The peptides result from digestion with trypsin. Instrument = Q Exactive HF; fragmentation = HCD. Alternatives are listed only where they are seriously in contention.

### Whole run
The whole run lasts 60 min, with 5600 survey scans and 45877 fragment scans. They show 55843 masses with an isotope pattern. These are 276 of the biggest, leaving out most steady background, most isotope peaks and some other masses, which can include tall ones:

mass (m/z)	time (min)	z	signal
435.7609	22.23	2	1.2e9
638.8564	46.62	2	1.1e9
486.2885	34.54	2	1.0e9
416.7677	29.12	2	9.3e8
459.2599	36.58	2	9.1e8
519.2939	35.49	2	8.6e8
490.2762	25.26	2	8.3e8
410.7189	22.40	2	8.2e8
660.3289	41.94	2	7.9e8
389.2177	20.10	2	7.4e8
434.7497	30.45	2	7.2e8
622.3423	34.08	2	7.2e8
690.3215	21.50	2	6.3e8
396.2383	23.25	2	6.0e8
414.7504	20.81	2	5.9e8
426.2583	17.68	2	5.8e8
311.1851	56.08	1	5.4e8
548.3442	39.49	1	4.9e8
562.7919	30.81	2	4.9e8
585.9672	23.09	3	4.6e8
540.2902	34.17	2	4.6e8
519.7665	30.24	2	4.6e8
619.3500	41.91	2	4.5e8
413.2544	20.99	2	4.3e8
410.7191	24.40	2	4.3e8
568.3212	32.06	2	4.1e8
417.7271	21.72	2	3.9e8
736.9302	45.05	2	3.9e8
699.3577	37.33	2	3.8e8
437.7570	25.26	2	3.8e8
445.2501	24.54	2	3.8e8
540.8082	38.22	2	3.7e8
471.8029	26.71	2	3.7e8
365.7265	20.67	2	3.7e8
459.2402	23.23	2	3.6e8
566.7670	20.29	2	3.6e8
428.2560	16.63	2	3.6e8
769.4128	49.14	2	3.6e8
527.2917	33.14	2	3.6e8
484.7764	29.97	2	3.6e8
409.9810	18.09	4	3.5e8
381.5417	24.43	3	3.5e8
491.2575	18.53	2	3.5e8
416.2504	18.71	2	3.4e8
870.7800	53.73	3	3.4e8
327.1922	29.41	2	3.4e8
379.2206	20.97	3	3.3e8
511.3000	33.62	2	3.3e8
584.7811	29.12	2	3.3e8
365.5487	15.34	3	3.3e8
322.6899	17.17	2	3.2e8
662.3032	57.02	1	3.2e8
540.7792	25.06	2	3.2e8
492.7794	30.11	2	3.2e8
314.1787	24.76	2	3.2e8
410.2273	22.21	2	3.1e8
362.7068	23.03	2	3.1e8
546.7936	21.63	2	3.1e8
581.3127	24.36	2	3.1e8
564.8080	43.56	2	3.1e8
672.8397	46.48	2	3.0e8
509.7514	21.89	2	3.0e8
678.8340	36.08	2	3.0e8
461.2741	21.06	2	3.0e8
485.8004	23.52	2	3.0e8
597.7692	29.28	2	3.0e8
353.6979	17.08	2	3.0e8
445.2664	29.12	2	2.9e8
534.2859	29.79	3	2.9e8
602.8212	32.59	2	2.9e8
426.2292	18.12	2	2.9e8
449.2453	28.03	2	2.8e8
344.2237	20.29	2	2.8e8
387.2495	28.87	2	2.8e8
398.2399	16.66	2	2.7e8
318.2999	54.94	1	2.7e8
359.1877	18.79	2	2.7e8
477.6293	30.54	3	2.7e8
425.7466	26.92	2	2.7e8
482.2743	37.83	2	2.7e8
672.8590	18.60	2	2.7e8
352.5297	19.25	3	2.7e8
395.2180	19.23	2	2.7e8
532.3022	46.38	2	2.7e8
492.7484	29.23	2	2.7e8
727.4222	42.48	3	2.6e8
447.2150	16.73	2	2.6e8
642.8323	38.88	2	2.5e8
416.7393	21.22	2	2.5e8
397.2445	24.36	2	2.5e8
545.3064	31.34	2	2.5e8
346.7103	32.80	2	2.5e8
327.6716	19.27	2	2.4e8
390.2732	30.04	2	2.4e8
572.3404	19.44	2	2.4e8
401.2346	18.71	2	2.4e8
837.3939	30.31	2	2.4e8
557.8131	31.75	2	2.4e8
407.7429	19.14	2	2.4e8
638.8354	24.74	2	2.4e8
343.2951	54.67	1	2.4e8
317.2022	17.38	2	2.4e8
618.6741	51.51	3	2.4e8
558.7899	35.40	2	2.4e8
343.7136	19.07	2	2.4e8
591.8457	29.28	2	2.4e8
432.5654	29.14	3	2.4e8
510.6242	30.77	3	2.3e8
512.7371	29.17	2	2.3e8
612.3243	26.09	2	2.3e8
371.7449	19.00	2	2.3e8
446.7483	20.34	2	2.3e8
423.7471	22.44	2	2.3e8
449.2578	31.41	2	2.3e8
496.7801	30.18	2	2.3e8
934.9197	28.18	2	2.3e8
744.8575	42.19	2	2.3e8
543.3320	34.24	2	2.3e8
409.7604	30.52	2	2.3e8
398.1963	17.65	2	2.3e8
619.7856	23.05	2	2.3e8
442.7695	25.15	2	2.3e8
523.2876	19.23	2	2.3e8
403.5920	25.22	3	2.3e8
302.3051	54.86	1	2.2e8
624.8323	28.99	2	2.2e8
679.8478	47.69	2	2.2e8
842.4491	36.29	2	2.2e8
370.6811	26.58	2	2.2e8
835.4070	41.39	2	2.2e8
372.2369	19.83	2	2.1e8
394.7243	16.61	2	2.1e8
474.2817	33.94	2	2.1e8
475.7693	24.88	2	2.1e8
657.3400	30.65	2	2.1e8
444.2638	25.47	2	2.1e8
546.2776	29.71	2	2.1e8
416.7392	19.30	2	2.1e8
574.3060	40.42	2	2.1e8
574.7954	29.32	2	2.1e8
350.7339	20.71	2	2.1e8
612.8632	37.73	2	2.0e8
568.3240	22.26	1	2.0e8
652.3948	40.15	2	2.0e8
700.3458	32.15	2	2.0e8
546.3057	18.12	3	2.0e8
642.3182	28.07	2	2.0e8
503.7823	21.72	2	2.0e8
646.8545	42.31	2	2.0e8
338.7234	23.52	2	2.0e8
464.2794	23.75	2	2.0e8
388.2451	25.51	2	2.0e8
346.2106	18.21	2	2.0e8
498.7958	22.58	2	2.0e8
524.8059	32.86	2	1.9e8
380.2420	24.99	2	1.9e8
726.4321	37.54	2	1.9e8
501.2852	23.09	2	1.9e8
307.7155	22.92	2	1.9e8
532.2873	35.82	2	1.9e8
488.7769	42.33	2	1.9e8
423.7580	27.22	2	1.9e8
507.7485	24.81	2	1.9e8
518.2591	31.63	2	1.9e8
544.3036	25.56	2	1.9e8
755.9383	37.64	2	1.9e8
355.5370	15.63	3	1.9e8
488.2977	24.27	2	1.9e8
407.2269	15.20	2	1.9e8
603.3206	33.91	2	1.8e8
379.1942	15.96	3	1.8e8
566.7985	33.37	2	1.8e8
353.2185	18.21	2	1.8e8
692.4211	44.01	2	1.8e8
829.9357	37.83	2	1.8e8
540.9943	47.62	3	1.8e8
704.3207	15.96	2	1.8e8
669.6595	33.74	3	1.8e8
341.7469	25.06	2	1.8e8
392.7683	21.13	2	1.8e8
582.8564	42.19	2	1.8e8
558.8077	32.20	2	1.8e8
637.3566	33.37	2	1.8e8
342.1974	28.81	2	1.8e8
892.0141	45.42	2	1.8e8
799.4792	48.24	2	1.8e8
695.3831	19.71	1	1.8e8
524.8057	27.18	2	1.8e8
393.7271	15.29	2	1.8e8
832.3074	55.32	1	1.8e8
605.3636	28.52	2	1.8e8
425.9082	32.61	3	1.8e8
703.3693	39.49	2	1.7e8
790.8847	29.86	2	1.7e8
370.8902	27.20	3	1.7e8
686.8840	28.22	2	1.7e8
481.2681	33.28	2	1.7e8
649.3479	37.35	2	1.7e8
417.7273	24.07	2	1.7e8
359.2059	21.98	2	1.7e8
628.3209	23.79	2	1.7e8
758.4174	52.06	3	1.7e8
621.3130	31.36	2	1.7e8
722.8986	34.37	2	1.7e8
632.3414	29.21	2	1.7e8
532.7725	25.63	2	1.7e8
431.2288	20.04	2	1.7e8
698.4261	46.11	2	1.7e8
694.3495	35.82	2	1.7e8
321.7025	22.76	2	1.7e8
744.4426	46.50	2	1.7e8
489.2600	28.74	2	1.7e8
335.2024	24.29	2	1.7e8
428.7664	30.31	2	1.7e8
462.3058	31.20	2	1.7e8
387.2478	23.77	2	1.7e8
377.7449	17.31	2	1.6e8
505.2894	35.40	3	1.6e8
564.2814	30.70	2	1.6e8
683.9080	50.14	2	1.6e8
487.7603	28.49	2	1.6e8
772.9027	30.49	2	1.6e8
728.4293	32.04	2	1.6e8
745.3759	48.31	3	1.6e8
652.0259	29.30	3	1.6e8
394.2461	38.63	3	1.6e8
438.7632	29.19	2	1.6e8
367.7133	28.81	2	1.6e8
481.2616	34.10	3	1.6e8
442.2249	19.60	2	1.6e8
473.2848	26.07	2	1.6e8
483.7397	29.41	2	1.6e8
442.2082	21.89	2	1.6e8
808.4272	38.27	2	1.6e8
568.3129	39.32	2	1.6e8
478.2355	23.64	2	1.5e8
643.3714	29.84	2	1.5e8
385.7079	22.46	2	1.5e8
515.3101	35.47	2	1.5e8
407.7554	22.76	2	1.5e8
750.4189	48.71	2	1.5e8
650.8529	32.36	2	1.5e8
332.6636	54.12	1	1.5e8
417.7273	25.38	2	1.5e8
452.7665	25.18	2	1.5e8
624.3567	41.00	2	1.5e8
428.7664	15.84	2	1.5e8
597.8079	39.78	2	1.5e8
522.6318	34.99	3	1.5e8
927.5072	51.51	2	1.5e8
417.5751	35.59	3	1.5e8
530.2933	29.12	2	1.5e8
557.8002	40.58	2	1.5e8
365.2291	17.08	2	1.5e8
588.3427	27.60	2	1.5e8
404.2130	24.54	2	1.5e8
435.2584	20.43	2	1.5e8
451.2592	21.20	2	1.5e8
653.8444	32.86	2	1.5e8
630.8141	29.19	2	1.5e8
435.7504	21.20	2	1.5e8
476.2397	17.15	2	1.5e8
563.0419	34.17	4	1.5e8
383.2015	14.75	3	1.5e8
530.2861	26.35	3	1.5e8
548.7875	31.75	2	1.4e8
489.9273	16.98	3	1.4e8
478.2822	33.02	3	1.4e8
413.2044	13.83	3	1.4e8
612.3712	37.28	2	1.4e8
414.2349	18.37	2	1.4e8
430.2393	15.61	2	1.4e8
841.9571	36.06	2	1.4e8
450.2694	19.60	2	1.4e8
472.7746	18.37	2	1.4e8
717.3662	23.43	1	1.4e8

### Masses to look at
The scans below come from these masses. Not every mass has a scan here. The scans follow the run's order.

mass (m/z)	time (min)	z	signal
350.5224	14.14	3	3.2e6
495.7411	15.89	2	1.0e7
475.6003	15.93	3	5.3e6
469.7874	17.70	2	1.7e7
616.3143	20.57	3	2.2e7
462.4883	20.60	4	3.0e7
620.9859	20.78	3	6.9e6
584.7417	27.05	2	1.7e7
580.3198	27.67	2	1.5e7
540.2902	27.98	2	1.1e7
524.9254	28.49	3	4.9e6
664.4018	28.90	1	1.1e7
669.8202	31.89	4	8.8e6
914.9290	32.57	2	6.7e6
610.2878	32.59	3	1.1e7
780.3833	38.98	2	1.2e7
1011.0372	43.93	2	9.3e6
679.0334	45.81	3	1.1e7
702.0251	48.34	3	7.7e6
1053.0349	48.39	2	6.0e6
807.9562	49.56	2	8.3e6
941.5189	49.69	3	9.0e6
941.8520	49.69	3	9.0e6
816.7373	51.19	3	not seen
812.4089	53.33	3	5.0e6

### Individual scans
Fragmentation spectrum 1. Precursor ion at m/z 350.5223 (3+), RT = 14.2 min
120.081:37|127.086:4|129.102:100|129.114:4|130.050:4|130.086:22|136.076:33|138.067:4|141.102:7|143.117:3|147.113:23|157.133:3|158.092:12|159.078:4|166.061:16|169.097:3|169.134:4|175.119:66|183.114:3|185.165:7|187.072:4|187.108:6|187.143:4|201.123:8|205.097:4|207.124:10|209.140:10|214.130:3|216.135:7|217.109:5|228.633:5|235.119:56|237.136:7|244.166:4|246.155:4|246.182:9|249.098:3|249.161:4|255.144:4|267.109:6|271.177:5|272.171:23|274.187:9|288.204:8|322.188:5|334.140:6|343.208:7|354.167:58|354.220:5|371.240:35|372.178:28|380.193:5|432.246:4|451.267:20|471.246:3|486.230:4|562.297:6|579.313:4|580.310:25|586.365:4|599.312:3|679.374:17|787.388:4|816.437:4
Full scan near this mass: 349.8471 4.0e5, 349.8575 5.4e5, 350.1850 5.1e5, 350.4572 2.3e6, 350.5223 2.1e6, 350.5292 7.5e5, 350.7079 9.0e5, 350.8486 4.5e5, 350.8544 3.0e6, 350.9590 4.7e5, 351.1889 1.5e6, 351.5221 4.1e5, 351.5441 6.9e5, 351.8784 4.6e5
First choice: HPHVFGEVK
Estimated probability: 99%
Assigned peaks: 129.10 is y1-H2O, 354.17 is b3-H2O, 235.12 is b2, 120.08 is Imm-F, 372.18 is b3, 147.11 is y1, 130.09 is y1-NH3, 207.12 is a2, 246.18 is y2, 334.14 is internal FGE, 217.11 is b2-H2O, 432.25 is y4, 579.31 is y5, 471.25 is b4

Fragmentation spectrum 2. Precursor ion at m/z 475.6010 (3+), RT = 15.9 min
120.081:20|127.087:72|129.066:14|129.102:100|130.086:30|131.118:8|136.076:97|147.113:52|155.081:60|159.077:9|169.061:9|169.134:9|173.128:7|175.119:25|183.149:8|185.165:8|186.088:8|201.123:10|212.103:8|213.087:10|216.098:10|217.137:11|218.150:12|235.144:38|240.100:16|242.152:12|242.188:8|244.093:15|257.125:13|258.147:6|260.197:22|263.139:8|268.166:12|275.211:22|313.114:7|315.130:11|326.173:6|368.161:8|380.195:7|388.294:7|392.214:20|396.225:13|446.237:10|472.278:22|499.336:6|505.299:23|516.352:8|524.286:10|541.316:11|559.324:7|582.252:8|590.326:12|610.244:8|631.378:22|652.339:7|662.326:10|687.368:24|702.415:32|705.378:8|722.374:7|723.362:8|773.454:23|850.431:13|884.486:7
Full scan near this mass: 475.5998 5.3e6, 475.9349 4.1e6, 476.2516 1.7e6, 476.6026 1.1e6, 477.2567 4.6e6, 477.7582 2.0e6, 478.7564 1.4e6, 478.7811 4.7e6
First choice: GPLQQQAADQIKK
Estimated probability: 99%
Assigned peaks: 129.10 is y1-H2O, 127.09 is a2, 155.08 is b2, 147.11 is y1, 702.42 is y6, 130.09 is y1-NH3, 773.45 is y7, 631.38 is y5, 275.21 is y2, 396.23 is b4, 268.17 is b3, 315.13 is internal ADQ, 524.29 is b5, 516.35 is y4, 388.29 is y3, 652.34 is b6, 884.49 is y8-NH3

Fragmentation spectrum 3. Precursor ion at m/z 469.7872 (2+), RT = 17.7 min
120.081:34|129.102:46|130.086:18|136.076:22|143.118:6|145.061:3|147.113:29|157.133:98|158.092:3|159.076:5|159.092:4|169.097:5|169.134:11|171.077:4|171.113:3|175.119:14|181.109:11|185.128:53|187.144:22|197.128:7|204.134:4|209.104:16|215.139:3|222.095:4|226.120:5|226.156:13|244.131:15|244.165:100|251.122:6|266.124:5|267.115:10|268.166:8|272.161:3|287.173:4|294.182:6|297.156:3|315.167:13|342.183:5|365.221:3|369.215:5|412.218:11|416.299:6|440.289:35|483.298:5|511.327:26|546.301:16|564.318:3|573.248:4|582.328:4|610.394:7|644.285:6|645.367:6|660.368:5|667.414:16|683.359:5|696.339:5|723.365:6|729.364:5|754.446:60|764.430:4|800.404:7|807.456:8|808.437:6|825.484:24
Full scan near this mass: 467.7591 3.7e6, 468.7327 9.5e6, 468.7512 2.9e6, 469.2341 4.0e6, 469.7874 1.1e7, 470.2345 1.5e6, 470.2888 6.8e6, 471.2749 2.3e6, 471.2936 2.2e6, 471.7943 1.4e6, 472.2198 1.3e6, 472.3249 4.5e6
First choice: LASGVAPVPK
Estimated probability: 99%
Assigned peaks: 244.17 is y2, 157.13 is a2, 754.45 is y8, 185.13 is b2, 129.10 is y1-H2O, 440.29 is y4, 147.11 is y1, 511.33 is y5, 825.48 is y9, 130.09 is y1-NH3, 667.41 is y7, 244.13 is internal SGV, 226.16 is y2-H2O, 315.17 is internal ASGV, 169.13 is internal PV-CO, 268.17 is internal VAP, 197.13 is internal PV, 610.39 is y6, 294.18 is internal PVP, 143.12 is internal VA-CO, 369.22 is y8-NH3^2+, 159.08 is internal AS, 169.10 is internal AP, 226.12 is internal SGV-H2O, 365.22 is internal APVP, 272.16 is b3, 145.06 is internal SG, 171.11 is internal VA

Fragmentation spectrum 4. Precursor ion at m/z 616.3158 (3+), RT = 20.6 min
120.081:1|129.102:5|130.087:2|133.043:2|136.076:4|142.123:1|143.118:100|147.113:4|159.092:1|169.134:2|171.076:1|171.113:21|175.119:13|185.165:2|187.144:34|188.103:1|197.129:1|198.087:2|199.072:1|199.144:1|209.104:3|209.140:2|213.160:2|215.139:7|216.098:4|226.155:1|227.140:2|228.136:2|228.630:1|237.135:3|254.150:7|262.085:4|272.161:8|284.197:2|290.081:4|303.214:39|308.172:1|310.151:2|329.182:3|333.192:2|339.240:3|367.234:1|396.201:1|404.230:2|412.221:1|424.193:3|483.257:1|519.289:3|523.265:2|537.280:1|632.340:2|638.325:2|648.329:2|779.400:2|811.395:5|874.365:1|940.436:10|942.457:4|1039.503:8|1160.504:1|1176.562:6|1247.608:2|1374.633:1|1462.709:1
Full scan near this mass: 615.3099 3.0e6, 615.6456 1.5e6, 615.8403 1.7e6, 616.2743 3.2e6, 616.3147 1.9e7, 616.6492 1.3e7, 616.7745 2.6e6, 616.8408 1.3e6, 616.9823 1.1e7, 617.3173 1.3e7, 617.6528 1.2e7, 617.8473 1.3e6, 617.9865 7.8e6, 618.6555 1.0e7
First choice: GITINTAHVEYETDKR
Estimated probability: 99%
Assigned peaks: 143.12 is a2, 303.21 is y2, 187.14 is internal IT-CO, 171.11 is b2, 175.12 is y1, 940.44 is y7, 1039.50 is y8, 272.16 is b3, 254.15 is b3-H2O, 215.14 is internal IT, 1176.56 is y9, 811.40 is y6, 216.10 is internal NT, 136.08 is Imm-Y, 424.19 is internal NTAH, 237.14 is internal HV, 519.29 is y4, 329.18 is internal TIN, 209.10 is internal AH, 228.14 is internal IN, 648.33 is y5, 310.15 is internal TAH, 1247.61 is y10, 209.14 is internal HV-CO, 198.09 is internal NT-H2O, 197.13 is internal IT-H2O, 188.10 is internal NT-CO, 367.23 is b4-H2O, 308.17 is internal AHV

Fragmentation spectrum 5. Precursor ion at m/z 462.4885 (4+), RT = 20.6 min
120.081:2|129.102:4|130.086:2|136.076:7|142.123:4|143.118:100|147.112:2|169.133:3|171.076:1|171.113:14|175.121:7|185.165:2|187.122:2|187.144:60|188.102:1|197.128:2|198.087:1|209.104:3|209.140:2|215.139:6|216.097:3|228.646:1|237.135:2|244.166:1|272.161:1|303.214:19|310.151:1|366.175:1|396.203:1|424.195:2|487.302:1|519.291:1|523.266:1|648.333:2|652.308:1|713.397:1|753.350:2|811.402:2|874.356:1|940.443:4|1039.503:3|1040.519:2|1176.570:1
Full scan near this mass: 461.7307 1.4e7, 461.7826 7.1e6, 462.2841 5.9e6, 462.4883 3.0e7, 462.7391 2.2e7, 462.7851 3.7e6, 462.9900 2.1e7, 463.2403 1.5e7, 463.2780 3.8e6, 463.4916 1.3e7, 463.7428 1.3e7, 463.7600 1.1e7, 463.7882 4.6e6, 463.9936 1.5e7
Same neutral mass as scan 4, in a different charge state and at about the same time. The peaks in common include scan 4's y1, y2, y4, y5, y6, y7, y8 and y9.
First choice: GITINTAHVEYETDKR
Estimated probability: 99%
Assigned peaks: 143.12 is a2, 187.14 is internal IT-CO, 303.21 is y2, 171.11 is b2, 175.12 is y1, 136.08 is Imm-Y, 215.14 is internal IT, 940.44 is y7, 216.10 is internal NT, 1039.50 is y8, 209.10 is internal AH, 424.20 is internal NTAH, 237.14 is internal HV, 197.13 is internal IT-H2O, 811.40 is y6, 648.33 is y5, 209.14 is internal HV-CO, 519.29 is y4, 1176.57 is y9, 244.17 is a3, 188.10 is internal NT-CO, 198.09 is internal NT-H2O, 396.20 is b8-NH3^2+, 272.16 is b3, 310.15 is internal TAH

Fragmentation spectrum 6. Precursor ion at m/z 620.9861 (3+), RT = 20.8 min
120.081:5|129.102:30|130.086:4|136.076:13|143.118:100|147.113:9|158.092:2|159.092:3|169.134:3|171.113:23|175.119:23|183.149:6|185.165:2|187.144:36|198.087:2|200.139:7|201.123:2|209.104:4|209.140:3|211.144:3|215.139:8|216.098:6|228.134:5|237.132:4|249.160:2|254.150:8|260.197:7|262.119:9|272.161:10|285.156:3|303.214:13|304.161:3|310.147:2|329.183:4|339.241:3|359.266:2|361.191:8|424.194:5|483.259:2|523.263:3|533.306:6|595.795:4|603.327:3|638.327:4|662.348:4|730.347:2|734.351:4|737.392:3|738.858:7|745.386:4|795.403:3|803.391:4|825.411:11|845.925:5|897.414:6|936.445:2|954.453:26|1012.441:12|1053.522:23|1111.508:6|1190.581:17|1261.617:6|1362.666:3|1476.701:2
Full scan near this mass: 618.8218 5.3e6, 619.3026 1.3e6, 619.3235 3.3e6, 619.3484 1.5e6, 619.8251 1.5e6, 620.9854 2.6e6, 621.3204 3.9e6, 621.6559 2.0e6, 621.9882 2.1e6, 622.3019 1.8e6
First choice: no reliable match

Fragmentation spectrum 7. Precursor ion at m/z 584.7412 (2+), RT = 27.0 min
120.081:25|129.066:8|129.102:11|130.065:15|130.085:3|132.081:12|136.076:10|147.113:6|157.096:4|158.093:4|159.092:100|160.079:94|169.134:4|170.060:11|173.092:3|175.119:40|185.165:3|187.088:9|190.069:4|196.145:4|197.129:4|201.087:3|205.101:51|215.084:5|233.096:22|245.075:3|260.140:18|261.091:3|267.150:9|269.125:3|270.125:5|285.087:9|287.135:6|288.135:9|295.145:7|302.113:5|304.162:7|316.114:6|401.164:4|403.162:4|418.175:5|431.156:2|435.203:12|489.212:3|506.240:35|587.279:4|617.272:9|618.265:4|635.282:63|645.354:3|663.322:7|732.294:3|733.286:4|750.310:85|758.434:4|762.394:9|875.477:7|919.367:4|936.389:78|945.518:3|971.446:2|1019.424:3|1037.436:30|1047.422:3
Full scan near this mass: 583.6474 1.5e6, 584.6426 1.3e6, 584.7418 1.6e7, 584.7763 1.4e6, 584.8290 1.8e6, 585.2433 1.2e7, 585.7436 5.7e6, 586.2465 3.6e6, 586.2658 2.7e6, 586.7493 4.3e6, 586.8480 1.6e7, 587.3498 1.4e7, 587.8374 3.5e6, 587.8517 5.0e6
First choice: MTWDEAMER
Estimated probability: 99%
Assigned peaks: 159.09 is Imm-W, 750.31 is y6, 936.39 is y7, 635.28 is y5, 205.10 is a2, 175.12 is y1, 506.24 is y4, 1037.44 is y8, 233.10 is b2, 260.14 is internal TW-CO, 435.20 is y3, 288.14 is internal TW, 617.27 is y5-H2O, 304.16 is y2, 316.11 is internal DEA, 287.14 is y2-NH3, 302.11 is internal WD, 215.08 is b2-H2O, 418.18 is y3-NH3, 270.13 is internal TW-H2O, 158.09 is y1-NH3, 403.16 is internal TWD, 733.29 is y6-NH3, 919.37 is y7-NH3, 401.16 is b3-H2O, 1019.42 is y8-H2O, 732.29 is y6-H2O, 173.09 is internal EA-CO, 245.08 is internal DE, 201.09 is internal EA, 489.21 is y4-NH3, 261.09 is internal ME, 431.16 is internal WDE

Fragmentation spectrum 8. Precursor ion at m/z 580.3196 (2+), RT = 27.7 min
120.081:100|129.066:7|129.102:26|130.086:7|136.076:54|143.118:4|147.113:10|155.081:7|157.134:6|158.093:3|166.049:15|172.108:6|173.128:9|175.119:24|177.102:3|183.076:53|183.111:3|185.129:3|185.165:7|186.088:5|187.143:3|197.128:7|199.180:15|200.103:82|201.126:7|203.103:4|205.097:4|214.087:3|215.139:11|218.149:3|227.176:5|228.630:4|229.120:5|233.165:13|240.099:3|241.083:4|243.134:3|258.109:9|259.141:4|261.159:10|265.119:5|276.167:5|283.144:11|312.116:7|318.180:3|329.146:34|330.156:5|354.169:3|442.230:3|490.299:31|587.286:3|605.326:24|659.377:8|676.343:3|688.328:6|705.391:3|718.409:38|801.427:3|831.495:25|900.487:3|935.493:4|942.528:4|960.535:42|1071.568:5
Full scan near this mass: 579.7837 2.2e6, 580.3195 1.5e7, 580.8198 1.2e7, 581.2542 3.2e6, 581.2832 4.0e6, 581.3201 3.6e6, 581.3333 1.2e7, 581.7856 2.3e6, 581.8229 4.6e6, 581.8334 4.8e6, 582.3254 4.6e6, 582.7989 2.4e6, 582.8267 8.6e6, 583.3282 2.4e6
First choice: AQEIIDTLTR
Estimated probability: 99%
Assigned peaks: 200.10 is b2, 183.08 is b2-NH3, 960.54 is y8, 718.41 is y6, 329.15 is b3, 490.30 is y4, 831.50 is y7, 175.12 is y1, 605.33 is y5, 199.18 is internal II-CO, 215.14 is internal TL, 258.11 is internal QE, 312.12 is b3-NH3, 197.13 is internal TL-H2O, 172.11 is a2, 276.17 is y2, 1071.57 is y9-NH3, 229.12 is internal ID, 227.18 is internal II, 942.53 is y8-H2O, 259.14 is y2-NH3, 240.10 is internal QE-H2O, 442.23 is b4, 243.13 is internal EI, 187.14 is internal TL-CO, 158.09 is y1-NH3

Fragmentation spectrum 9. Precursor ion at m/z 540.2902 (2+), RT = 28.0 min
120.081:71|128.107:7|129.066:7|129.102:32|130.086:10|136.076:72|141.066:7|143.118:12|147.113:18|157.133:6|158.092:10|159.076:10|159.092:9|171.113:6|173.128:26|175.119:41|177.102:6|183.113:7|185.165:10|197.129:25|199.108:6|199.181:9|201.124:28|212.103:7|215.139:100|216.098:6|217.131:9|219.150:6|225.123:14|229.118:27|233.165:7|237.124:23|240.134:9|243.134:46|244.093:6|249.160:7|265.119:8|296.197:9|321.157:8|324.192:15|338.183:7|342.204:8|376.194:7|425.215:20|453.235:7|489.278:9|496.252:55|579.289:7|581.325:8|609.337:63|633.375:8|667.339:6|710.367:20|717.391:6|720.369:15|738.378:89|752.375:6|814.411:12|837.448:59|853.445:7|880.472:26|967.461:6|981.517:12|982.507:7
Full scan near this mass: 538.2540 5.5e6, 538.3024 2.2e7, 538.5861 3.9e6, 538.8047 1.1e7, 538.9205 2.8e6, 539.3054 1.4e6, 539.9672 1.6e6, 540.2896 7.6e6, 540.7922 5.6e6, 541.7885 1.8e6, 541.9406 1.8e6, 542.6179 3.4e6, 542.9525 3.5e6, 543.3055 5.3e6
First choice: ELVELASYR
Estimated probability: 99%
Assigned peaks: 215.14 is a2, 738.38 is y6, 136.08 is Imm-Y, 609.34 is y5, 837.45 is y7, 496.25 is y4, 243.13 is b2, 175.12 is y1, 201.12 is internal VE-CO, 229.12 is internal VE, 425.22 is y3, 324.19 is b3-H2O, 720.37 is y6-H2O, 225.12 is b2-H2O, 158.09 is y1-NH3, 159.08 is internal AS, 321.16 is y2-NH3, 342.20 is b3, 453.24 is b4-H2O, 338.18 is y2, 141.07 is internal AS-H2O

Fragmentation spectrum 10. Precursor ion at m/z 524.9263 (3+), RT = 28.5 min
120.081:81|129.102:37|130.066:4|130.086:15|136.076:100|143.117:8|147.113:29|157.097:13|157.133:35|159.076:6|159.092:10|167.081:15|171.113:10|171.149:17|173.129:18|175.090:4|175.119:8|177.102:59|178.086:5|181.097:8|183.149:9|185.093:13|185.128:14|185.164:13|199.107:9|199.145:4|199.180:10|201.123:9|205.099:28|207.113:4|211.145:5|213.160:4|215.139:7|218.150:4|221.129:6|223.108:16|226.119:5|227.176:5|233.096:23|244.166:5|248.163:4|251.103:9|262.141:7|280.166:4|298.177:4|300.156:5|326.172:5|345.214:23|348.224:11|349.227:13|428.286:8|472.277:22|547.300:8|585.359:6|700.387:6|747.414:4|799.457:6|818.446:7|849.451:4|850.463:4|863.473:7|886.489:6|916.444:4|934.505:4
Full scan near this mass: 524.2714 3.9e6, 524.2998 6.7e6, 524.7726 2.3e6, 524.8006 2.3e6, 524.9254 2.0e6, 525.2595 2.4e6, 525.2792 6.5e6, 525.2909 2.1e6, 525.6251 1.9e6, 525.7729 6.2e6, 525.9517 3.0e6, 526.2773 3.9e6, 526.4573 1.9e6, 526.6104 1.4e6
First choice: unassigned

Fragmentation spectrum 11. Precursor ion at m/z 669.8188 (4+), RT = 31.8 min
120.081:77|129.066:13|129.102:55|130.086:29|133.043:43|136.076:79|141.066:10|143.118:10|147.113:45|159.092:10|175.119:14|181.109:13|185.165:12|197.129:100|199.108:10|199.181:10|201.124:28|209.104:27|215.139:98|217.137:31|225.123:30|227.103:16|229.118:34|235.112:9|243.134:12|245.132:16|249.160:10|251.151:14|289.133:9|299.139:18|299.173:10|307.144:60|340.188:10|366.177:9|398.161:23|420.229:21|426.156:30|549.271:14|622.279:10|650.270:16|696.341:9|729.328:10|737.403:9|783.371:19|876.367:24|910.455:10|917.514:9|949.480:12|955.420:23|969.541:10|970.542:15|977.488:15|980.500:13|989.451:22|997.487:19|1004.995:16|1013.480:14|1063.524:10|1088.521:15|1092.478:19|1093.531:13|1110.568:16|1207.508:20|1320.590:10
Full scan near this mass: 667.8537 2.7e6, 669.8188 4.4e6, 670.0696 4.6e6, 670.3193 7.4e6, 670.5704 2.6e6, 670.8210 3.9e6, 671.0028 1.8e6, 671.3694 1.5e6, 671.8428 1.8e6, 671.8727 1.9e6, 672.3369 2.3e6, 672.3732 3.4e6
First choice: ELGC[+57.0215]AHPEIVLHLDHGDSFELC[+57.0215]K
Estimated probability: 99%
Assigned peaks: 215.14 is a2, 120.08 is Imm-F, 307.14 is y2, 129.10 is y1-H2O, 147.11 is y1, 133.04 is Imm-C(cam), 229.12 is internal LD, 225.12 is b2-H2O, 426.16 is internal GC[+57.0215]AH, 130.09 is y1-NH3, 201.12 is internal LD-CO, 209.10 is internal AH, 876.37 is b8-H2O, 955.42 is y8, 989.45 is b9-H2O, 420.23 is y3, 1207.51 is y10, 783.37 is y6, 1092.48 is y9, 650.27 is b6-H2O, 227.10 is internal PE, 1005.00 is y17^2+, 1088.52 is b10-H2O, 549.27 is y4, 251.15 is internal LH, 181.11 is internal AH-CO, 243.13 is b2, 340.19 is internal PEI, 729.33 is y12^2+, 199.11 is internal PE-CO, 1320.59 is y11, 696.34 is y5, 366.18 is internal HLD, 289.13 is y2-H2O

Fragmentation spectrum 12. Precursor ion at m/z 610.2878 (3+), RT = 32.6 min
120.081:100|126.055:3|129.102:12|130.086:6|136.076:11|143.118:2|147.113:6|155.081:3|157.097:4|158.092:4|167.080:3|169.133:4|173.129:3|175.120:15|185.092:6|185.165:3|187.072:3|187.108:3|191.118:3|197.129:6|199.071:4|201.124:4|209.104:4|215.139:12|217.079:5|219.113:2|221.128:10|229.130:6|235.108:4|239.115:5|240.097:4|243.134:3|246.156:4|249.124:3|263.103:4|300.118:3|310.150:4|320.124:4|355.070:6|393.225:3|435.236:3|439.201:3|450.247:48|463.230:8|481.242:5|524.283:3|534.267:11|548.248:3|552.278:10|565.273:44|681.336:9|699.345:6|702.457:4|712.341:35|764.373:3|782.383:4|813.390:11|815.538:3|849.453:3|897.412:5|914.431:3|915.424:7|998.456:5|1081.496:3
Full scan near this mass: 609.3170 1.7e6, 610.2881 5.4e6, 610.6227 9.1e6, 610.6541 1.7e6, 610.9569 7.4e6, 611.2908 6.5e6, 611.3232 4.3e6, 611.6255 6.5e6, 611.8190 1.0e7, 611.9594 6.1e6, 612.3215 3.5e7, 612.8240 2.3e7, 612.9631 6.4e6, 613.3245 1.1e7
First choice: ELTHAFTDTTFDGFAR
Estimated probability: 99%
Assigned peaks: 120.08 is Imm-F, 450.25 is y4, 565.27 is y5, 712.34 is y6, 175.12 is y1, 215.14 is a2, 534.27 is b5-H2O, 813.39 is y7, 221.13 is internal FT-CO, 552.28 is b5, 681.34 is b6-H2O, 463.23 is b4-H2O, 915.42 is b8, 229.13 is y2-NH3, 699.35 is b6, 481.24 is b4, 239.12 is internal TH, 998.46 is b9-H2O, 897.41 is b8-H2O, 235.11 is internal FD-CO, 158.09 is y1-NH3, 320.12 is internal FDG, 246.16 is y2, 209.10 is internal HA, 782.38 is b7-H2O, 263.10 is internal FD, 310.15 is internal THA, 393.23 is y3, 524.28 is a5, 249.12 is internal FT, 548.25 is y5-NH3, 191.12 is internal AF-CO, 243.13 is b2, 914.43 is y8, 219.11 is internal AF

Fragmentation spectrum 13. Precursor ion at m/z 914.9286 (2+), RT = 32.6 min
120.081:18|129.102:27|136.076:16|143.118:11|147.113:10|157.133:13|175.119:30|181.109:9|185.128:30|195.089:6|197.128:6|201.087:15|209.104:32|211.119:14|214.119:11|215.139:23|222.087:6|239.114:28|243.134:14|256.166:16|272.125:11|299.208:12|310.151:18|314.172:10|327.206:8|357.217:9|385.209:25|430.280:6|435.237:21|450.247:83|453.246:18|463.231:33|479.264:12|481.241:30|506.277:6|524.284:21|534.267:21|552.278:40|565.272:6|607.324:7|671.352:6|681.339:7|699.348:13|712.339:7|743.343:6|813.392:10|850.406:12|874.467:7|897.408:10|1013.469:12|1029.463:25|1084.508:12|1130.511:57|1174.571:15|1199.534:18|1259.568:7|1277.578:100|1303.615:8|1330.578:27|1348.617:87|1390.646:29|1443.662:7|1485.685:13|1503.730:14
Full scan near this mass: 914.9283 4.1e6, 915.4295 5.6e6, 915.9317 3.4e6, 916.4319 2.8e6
Same neutral mass as scan 12, at another charge and at about the same time. The peaks in common include that scan's b4, b5, b6, y1, y4, y5, y6 and y7.
First choice: ELTHAFTDTTFDGFAR
Estimated probability: 99%
Assigned peaks: 1277.58 is y11, 1348.62 is y12, 450.25 is y4, 1130.51 is y10, 552.28 is b5, 463.23 is b4-H2O, 209.10 is internal HA, 175.12 is y1, 481.24 is b4, 239.11 is internal TH, 1029.46 is y9, 215.14 is a2, 524.28 is a5, 534.27 is b5-H2O, 120.08 is Imm-F, 310.15 is internal THA, 453.25 is a4, 211.12 is internal TH-CO, 243.13 is b2, 699.35 is b6, 1485.69 is y13, 850.41 is y15^2+, 813.39 is y7, 897.41 is b8-H2O, 181.11 is internal HA-CO, 681.34 is b6-H2O, 712.34 is y6, 1259.57 is y11-H2O, 671.35 is a6, 565.27 is y5, 743.34 is y13^2+
Another precursor seems to contribute: GVGIISEGNETVEDIAAR/2 at m/z 915.46, with 214.12 is b3, 327.21 is b4, 430.28 is y4, 874.47 is y8, 1174.57 is y11, 1303.62 is y12, 1390.65 is y13, 1503.73 is y14

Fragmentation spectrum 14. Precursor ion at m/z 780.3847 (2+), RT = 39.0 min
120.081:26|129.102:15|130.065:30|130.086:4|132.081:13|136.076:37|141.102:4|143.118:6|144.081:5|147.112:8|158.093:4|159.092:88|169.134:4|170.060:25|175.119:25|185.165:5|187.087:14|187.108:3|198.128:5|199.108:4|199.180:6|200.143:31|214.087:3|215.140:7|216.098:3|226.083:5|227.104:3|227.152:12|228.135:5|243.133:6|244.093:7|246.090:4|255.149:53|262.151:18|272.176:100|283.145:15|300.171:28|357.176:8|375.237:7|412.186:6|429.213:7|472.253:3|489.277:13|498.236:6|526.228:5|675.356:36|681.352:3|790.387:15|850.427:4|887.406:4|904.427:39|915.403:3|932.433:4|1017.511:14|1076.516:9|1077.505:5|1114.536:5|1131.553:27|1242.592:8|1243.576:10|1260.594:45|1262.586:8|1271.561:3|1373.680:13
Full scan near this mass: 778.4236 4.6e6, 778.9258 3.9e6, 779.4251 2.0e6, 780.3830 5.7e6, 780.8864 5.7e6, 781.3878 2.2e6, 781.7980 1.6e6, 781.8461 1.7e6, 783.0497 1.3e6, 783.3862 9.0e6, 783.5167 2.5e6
First choice: WLENLNDWNLSR
Estimated probability: 99%
Assigned peaks: 272.18 is a2, 159.09 is Imm-W, 1260.59 is y10, 904.43 is y7, 675.36 is y5, 300.17 is b2, 1131.55 is y9, 175.12 is y1, 262.15 is y2, 790.39 is y6, 1017.51 is y8, 489.28 is y4, 1373.68 is y11, 1243.58 is y10-NH3, 1242.59 is y10-H2O, 357.18 is internal LEN, 375.24 is y3, 244.09 is internal EN, 429.21 is b3, 215.14 is internal LE-CO, 243.13 is internal LE, 226.08 is internal EN-H2O, 1114.54 is y9-NH3, 526.23 is b4-NH3, 228.14 is internal NL, 887.41 is y7-NH3, 158.09 is y1-NH3, 472.25 is y4-NH3, 216.10 is internal EN-CO

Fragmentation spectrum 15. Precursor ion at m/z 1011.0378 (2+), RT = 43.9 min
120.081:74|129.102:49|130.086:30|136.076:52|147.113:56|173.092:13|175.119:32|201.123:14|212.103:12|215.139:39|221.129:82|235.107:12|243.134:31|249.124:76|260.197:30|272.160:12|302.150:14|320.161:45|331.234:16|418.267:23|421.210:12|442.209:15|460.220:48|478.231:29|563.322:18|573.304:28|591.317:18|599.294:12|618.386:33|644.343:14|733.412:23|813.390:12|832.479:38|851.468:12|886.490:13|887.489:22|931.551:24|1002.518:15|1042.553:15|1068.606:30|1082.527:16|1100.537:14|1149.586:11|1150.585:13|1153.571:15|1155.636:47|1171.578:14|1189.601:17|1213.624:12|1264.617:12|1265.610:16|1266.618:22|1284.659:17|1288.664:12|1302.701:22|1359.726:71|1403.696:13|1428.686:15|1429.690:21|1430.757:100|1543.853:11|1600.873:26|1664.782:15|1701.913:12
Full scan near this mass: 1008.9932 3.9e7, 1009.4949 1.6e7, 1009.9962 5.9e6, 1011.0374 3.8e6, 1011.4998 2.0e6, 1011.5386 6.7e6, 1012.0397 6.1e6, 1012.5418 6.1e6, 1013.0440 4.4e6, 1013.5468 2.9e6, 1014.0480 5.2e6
First choice: TFATGIAGFSHVVDSLSAIK
Estimated probability: 99%
Assigned peaks: 1430.76 is y14, 221.13 is a2, 249.12 is b2, 120.08 is Imm-F, 1359.73 is y13, 147.11 is y1, 129.10 is y1-H2O, 460.22 is b5-H2O, 1155.64 is y11, 320.16 is b3, 832.48 is y8, 618.39 is y6, 1068.61 is y10, 130.09 is y1-NH3, 260.20 is y2, 478.23 is b5, 573.30 is b6-H2O, 1600.87 is y16, 931.55 is y9, 418.27 is y4, 733.41 is y7, 1302.70 is y12, 563.32 is a6, 591.32 is b6, 1189.60 is b12, 331.23 is y3, 1002.52 is precursor-NH3^2+, 201.12 is internal SL, 644.34 is b7-H2O, 302.15 is b3-H2O, 1171.58 is b12-H2O, 1403.70 is b14, 173.09 is internal AT, 1288.66 is b13, 421.21 is b4, 272.16 is internal TGI, 1701.91 is y17, 235.11 is internal FS, 851.47 is y17^2+, 1543.85 is y15

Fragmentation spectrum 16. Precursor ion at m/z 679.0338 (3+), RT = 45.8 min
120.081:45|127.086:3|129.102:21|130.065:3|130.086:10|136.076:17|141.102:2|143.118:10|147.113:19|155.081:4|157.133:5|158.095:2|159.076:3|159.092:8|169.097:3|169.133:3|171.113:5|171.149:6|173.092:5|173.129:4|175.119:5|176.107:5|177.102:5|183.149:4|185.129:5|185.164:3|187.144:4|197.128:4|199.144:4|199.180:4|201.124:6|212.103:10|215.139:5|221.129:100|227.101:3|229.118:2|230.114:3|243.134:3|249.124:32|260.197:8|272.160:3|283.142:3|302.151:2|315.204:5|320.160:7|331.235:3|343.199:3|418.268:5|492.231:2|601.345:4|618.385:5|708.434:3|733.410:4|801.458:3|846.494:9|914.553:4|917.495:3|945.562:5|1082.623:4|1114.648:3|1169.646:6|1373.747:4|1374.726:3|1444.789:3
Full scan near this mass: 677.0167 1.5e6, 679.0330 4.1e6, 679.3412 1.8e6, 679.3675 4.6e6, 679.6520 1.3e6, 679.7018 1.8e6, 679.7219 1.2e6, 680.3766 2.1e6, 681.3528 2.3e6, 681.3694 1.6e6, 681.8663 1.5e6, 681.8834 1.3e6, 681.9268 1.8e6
First choice: unknown

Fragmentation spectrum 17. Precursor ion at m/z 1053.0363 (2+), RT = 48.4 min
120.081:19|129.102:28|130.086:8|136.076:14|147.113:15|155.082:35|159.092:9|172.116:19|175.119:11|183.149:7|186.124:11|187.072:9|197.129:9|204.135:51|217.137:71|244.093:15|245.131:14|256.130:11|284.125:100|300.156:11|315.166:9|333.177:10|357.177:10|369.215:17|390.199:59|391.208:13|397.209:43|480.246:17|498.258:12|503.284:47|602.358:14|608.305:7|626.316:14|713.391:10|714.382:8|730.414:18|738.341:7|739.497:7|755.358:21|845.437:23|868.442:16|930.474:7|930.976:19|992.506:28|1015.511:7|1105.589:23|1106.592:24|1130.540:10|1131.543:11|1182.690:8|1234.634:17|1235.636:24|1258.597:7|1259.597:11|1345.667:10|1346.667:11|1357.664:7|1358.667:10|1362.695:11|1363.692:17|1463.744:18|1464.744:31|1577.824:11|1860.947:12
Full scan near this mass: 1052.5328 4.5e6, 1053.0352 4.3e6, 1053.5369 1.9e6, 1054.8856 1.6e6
First choice: MIPGELTQELFDQVLGEGK selected as M+1
Estimated probability: 99%
Assigned peaks: 284.13 is internal PGE, 217.14 is a2, 390.20 is y4, 204.14 is y2, 503.28 is y5, 397.21 is internal IPGE, 155.08 is internal PG, 1464.74 is y13 isotope, 992.51 is y9, 129.10 is y1-H2O, 1235.64 is y11 isotope, 1106.59 is y10 isotope, 1105.59 is y10, 845.44 is y8, 930.98 is y17^2+ isotope, 120.08 is Imm-F, 730.41 is y7, 1463.74 is y13, 1363.69 is y12 isotope, 1234.63 is y11, 147.11 is y1, 244.09 is internal DQ, 602.36 is y6, 245.13 is b2, 626.32 is internal PGELTQ, 498.26 is internal PGELT, 1362.70 is y12, 1346.67 is y12-NH3 isotope, 300.16 is internal GEL, 186.12 is y2-H2O, 333.18 is y3, 1345.67 is y12-NH3, 713.39 is y7-NH3, 357.18 is internal LGEG, 187.07 is internal GE, 315.17 is y3-H2O, 130.09 is y1-NH3, 930.47 is y17^2+

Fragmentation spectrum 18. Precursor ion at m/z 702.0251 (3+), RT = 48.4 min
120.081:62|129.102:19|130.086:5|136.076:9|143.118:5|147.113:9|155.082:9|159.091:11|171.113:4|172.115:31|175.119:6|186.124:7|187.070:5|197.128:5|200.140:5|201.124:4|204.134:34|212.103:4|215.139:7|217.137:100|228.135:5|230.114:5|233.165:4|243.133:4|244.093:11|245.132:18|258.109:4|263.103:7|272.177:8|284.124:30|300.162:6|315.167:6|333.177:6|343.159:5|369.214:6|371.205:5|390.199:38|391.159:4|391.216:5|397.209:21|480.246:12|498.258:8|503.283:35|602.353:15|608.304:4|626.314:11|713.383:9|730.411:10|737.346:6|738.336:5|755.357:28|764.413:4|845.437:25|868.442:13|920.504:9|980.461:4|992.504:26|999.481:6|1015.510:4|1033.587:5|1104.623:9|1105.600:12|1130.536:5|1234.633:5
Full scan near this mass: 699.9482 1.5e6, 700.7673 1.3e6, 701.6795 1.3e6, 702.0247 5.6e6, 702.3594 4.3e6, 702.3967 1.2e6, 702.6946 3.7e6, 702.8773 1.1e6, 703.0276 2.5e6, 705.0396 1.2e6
First choice: MIPGELTQELFDQVLGEGK
Estimated probability: 99%
Assigned peaks: 217.14 is a2, 120.08 is Imm-F, 390.20 is y4, 503.28 is y5, 204.13 is y2, 284.12 is internal PGE, 992.50 is y9, 845.44 is y8, 397.21 is internal IPGE, 129.10 is y1-H2O, 245.13 is b2, 602.35 is y6, 1105.60 is y10, 626.31 is internal PGELTQ, 244.09 is internal DQ, 730.41 is y7, 713.38 is y7-NH3, 155.08 is internal PG, 147.11 is y1, 498.26 is internal PGELT, 215.14 is internal LT, 263.10 is internal FD, 186.12 is y2-H2O, 315.17 is y3-H2O, 333.18 is y3, 999.48 is b9, 197.13 is internal LT-H2O, 130.09 is y1-NH3, 343.16 is internal DQV, 1234.63 is y11, 228.14 is internal QV, 230.11 is internal TQ, 143.12 is internal LG-CO, 200.14 is internal QV-CO, 187.07 is internal GE, 243.13 is internal EL, 391.16 is internal FDQ, 258.11 is internal QE, 171.11 is internal LG, 212.10 is internal TQ-H2O

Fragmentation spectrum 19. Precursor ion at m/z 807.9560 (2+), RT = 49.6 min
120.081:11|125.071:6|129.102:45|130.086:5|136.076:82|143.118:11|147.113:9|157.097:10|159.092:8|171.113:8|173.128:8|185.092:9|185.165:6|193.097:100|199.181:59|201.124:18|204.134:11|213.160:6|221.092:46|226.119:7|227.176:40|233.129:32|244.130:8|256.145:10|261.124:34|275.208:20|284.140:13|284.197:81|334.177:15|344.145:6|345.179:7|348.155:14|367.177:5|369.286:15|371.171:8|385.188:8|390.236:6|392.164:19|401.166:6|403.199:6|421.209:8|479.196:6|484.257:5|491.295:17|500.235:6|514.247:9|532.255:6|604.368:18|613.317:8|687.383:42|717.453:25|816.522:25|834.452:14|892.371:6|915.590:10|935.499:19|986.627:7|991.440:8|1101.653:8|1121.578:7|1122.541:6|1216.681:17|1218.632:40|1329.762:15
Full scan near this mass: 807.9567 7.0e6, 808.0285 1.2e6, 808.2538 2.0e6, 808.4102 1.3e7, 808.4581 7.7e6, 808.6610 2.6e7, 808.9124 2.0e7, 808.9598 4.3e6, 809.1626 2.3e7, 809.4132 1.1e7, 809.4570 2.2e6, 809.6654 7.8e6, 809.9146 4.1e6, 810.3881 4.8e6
First choice: LIGLPWTFPSWIGK
Estimated probability: 99%
Assigned peaks: 284.20 is b3, 199.18 is a2, 129.10 is y1-H2O, 687.38 is y6, 1218.63 is y10, 227.18 is b2, 935.50 is y8, 834.45 is y7, 204.13 is y2, 120.08 is Imm-F, 147.11 is y1, 385.19 is internal PWT, 371.17 is internal PSW, 159.09 is Imm-W, 1121.58 is y9, 532.26 is internal PWTF, 367.18 is internal PWT-H2O, 130.09 is y1-NH3, 484.26 is internal PSWI

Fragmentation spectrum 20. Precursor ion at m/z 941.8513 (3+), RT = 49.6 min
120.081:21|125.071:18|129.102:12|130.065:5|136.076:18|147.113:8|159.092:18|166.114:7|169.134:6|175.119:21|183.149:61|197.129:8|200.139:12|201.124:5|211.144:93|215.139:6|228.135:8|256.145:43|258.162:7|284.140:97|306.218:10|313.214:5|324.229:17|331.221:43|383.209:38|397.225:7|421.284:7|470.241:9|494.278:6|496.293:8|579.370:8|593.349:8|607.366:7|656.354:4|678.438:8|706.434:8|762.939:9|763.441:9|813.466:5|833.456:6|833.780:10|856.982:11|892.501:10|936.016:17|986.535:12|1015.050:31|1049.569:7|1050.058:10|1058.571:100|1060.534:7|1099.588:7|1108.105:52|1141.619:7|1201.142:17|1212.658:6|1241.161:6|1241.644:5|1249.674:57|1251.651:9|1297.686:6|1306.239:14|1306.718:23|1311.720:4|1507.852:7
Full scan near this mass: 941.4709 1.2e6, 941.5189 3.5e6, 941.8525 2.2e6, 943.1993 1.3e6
First choice: LPLPWVSGTSASTPVVAGMLALINDRR selected as M+2
Estimated probability: 99%
Assigned peaks: 1058.57 is y21^2+, 284.14 is internal PW, 211.14 is b2, 183.15 is a2, 1249.67 is y24^2+, 1108.11 is y22^2+, 256.15 is internal PW-CO, 331.22 is y2, 383.21 is internal PWV, 1015.05 is y20^2+, 175.12 is y1, 159.09 is Imm-W, 1201.14 is y23^2+, 324.23 is b3, 936.02 is y18^2+, 986.54 is y19^2+, 200.14 is internal IN-CO, 856.98 is y16^2+, 892.50 is y17^2+, 1050.06 is y21-NH3^2+, 306.22 is b3-H2O, 763.44 is y14^2+ isotope, 470.24 is internal PWVS, 762.94 is y14^2+, 706.43 is b6, 579.37 is a5, 228.14 is internal IN, 496.29 is internal LPWV, 197.13 is internal PV, 593.35 is internal PLPWV, 678.44 is a6, 1507.85 is y14-NH3, 421.28 is b4, 1099.59 is y22-NH3^2+, 397.23 is internal LPW, 1049.57 is y21-H2O^2+, 166.11 is y2^2+, 1141.62 is y10-NH3, 607.37 is b5, 1241.16 is y24-NH3^2+, 1212.66 is y11-NH3, 494.28 is internal PLPW, 169.13 is internal PV-CO, 1297.69 is b13, 813.47 is y15^2+, 1311.72 is y12-NH3, 656.35 is y5-NH3

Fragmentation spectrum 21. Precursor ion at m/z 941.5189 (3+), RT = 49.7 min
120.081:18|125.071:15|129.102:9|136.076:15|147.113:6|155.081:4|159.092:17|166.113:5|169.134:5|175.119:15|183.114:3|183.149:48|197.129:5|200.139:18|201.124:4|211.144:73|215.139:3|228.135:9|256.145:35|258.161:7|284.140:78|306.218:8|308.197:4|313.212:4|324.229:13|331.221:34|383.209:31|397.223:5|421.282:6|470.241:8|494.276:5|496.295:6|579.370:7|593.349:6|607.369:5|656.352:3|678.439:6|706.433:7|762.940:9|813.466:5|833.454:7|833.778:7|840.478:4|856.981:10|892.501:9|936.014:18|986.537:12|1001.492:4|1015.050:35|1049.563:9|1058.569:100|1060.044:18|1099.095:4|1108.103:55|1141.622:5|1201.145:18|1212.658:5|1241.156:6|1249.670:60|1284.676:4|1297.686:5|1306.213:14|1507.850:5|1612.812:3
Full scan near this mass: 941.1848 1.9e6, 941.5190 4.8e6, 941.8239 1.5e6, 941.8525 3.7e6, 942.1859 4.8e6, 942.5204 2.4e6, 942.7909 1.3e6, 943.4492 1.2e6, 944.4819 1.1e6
First choice: LPLPWVSGTSASTPVVAGMLALINDRR selected as M+1
Estimated probability: 99%
Assigned peaks: 1058.57 is y21^2+, 284.14 is internal PW, 211.14 is b2, 1249.67 is y24^2+, 1108.10 is y22^2+, 183.15 is a2, 256.15 is internal PW-CO, 1015.05 is y20^2+, 331.22 is y2, 383.21 is internal PWV, 936.01 is y18^2+, 200.14 is internal IN-CO, 1201.15 is y23^2+, 159.09 is Imm-W, 175.12 is y1, 1306.21 is y25^2+, 324.23 is b3, 986.54 is y19^2+, 856.98 is y16^2+, 228.14 is internal IN, 892.50 is y17^2+, 762.94 is y14^2+, 1049.56 is y21-H2O^2+, 470.24 is internal PWVS, 306.22 is b3-H2O, 706.43 is b6, 579.37 is a5, 1241.16 is y24-NH3^2+, 593.35 is internal PLPWV, 496.30 is internal LPWV, 421.28 is b4, 678.44 is a6, 166.11 is y2^2+, 1507.85 is y14-NH3, 1141.62 is y10-NH3, 1297.69 is b13, 1212.66 is y11-NH3, 397.22 is internal LPW, 197.13 is internal PV, 494.28 is internal PLPW, 607.37 is b5, 169.13 is internal PV-CO, 813.47 is y15^2+, 1099.10 is y22-H2O^2+, 313.21 is y2-H2O, 840.48 is y7-NH3, 308.20 is internal PLP, 656.35 is y5-NH3

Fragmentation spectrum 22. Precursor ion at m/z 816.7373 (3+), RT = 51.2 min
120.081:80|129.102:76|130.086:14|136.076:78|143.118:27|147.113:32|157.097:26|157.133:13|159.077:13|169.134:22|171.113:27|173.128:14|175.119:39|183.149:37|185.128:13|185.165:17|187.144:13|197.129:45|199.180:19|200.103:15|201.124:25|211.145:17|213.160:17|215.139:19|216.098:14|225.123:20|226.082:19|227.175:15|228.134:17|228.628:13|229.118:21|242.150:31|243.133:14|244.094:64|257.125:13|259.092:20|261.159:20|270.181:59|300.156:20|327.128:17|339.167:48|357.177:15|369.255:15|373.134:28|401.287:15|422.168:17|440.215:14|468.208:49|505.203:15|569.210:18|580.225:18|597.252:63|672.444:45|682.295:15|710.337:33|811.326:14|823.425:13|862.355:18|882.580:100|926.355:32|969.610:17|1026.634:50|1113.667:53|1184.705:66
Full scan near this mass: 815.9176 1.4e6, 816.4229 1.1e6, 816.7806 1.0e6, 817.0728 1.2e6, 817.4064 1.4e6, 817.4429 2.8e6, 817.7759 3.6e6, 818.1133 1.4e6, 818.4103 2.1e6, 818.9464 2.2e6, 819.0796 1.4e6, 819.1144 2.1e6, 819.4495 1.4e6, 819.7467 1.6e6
First choice: GVIVAETLQQALDAIDEIM[+15.9949]C[+57.0215]DK
Estimated probability: 90%
Assigned peaks: 129.10 is a2, 270.18 is b3, 147.11 is y1, 926.36 is y7, 157.10 is b2, 569.21 is y4, 422.17 is y3, 682.30 is y5, 369.26 is b4, 130.09 is y1-NH3, 811.33 is y6

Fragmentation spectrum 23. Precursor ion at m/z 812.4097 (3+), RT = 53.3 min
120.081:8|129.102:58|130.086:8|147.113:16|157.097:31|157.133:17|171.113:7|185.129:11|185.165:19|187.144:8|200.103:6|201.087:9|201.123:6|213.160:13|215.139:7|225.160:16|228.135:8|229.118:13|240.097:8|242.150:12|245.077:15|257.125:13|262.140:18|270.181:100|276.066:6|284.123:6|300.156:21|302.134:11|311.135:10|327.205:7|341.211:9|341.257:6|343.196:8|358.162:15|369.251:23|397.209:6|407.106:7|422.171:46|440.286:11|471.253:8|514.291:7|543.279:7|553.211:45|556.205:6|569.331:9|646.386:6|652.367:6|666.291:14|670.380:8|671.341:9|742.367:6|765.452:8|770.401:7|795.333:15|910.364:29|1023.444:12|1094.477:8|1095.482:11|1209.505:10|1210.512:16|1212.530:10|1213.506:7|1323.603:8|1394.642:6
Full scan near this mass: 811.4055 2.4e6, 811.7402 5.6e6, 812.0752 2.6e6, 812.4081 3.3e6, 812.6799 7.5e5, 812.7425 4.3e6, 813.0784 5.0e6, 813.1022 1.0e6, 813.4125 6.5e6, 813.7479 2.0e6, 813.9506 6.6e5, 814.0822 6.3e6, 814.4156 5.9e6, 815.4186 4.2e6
First choice: GVIVAETLQQALDAIDEIMC[+57.0215]DK selected as M+3
Estimated probability: 99%
Assigned peaks: 270.18 is b3, 129.10 is a2, 422.17 is y3, 553.21 is y4, 157.10 is b2, 910.36 is y7, 369.25 is b4, 300.16 is internal VAE, 185.17 is internal VI-CO, 262.14 is y2, 157.13 is internal AL-CO, 1210.51 is y10 isotope, 147.11 is y1, 795.33 is y6, 358.16 is internal IDE, 245.08 is internal DE, 666.29 is y5, 229.12 is internal LD, 257.13 is internal QQ, 213.16 is internal VI, 1023.44 is y8, 242.15 is internal LQ, 185.13 is internal AL, 1095.48 is y9 isotope, 440.29 is b5, 302.13 is internal AET, 1209.51 is y10, 569.33 is b6, 201.09 is internal AE, 670.38 is b7, 1094.48 is y9, 130.09 is y1-NH3, 471.25 is internal TLQQ, 187.14 is internal TL-CO, 343.20 is internal TLQ, 765.45 is b8-H2O, 171.11 is internal VA, 215.14 is internal TL, 407.11 is internal MC[+57.0215]D, 276.07 is internal C[+57.0215]D, 284.12 is internal AET-H2O, 341.26 is a4, 652.37 is b7-H2O, 201.12 is internal LD-CO, 200.10 is internal QA

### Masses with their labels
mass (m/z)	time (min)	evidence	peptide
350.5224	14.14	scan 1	HPHVFGEVK
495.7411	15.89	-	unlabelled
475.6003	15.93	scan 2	GPLQQQAADQIKK
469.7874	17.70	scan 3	LASGVAPVPK
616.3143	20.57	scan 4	GITINTAHVEYETDKR
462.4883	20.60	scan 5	GITINTAHVEYETDKR
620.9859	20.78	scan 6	unlabelled
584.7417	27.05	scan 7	MTWDEAMER
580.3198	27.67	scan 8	AQEIIDTLTR
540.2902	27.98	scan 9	ELVELASYR
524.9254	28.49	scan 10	unlabelled
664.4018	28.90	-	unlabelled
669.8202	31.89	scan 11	ELGC[+57.0215]AHPEIVLHLDHGDSFELC[+57.0215]K
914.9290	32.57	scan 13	ELTHAFTDTTFDGFAR
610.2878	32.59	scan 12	ELTHAFTDTTFDGFAR
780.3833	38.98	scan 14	WLENLNDWNLSR
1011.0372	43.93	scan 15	TFATGIAGFSHVVDSLSAIK
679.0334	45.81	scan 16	unlabelled
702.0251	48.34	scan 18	MIPGELTQELFDQVLGEGK
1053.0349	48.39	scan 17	MIPGELTQELFDQVLGEGK selected as M+1
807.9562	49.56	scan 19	LIGLPWTFPSWIGK
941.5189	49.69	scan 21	LPLPWVSGTSASTPVVAGMLALINDRR selected as M+1
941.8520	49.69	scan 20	LPLPWVSGTSASTPVVAGMLALINDRR selected as M+2
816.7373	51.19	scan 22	GVIVAETLQQALDAIDEIM[+15.9949]C[+57.0215]DK
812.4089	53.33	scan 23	GVIVAETLQQALDAIDEIMC[+57.0215]DK selected as M+3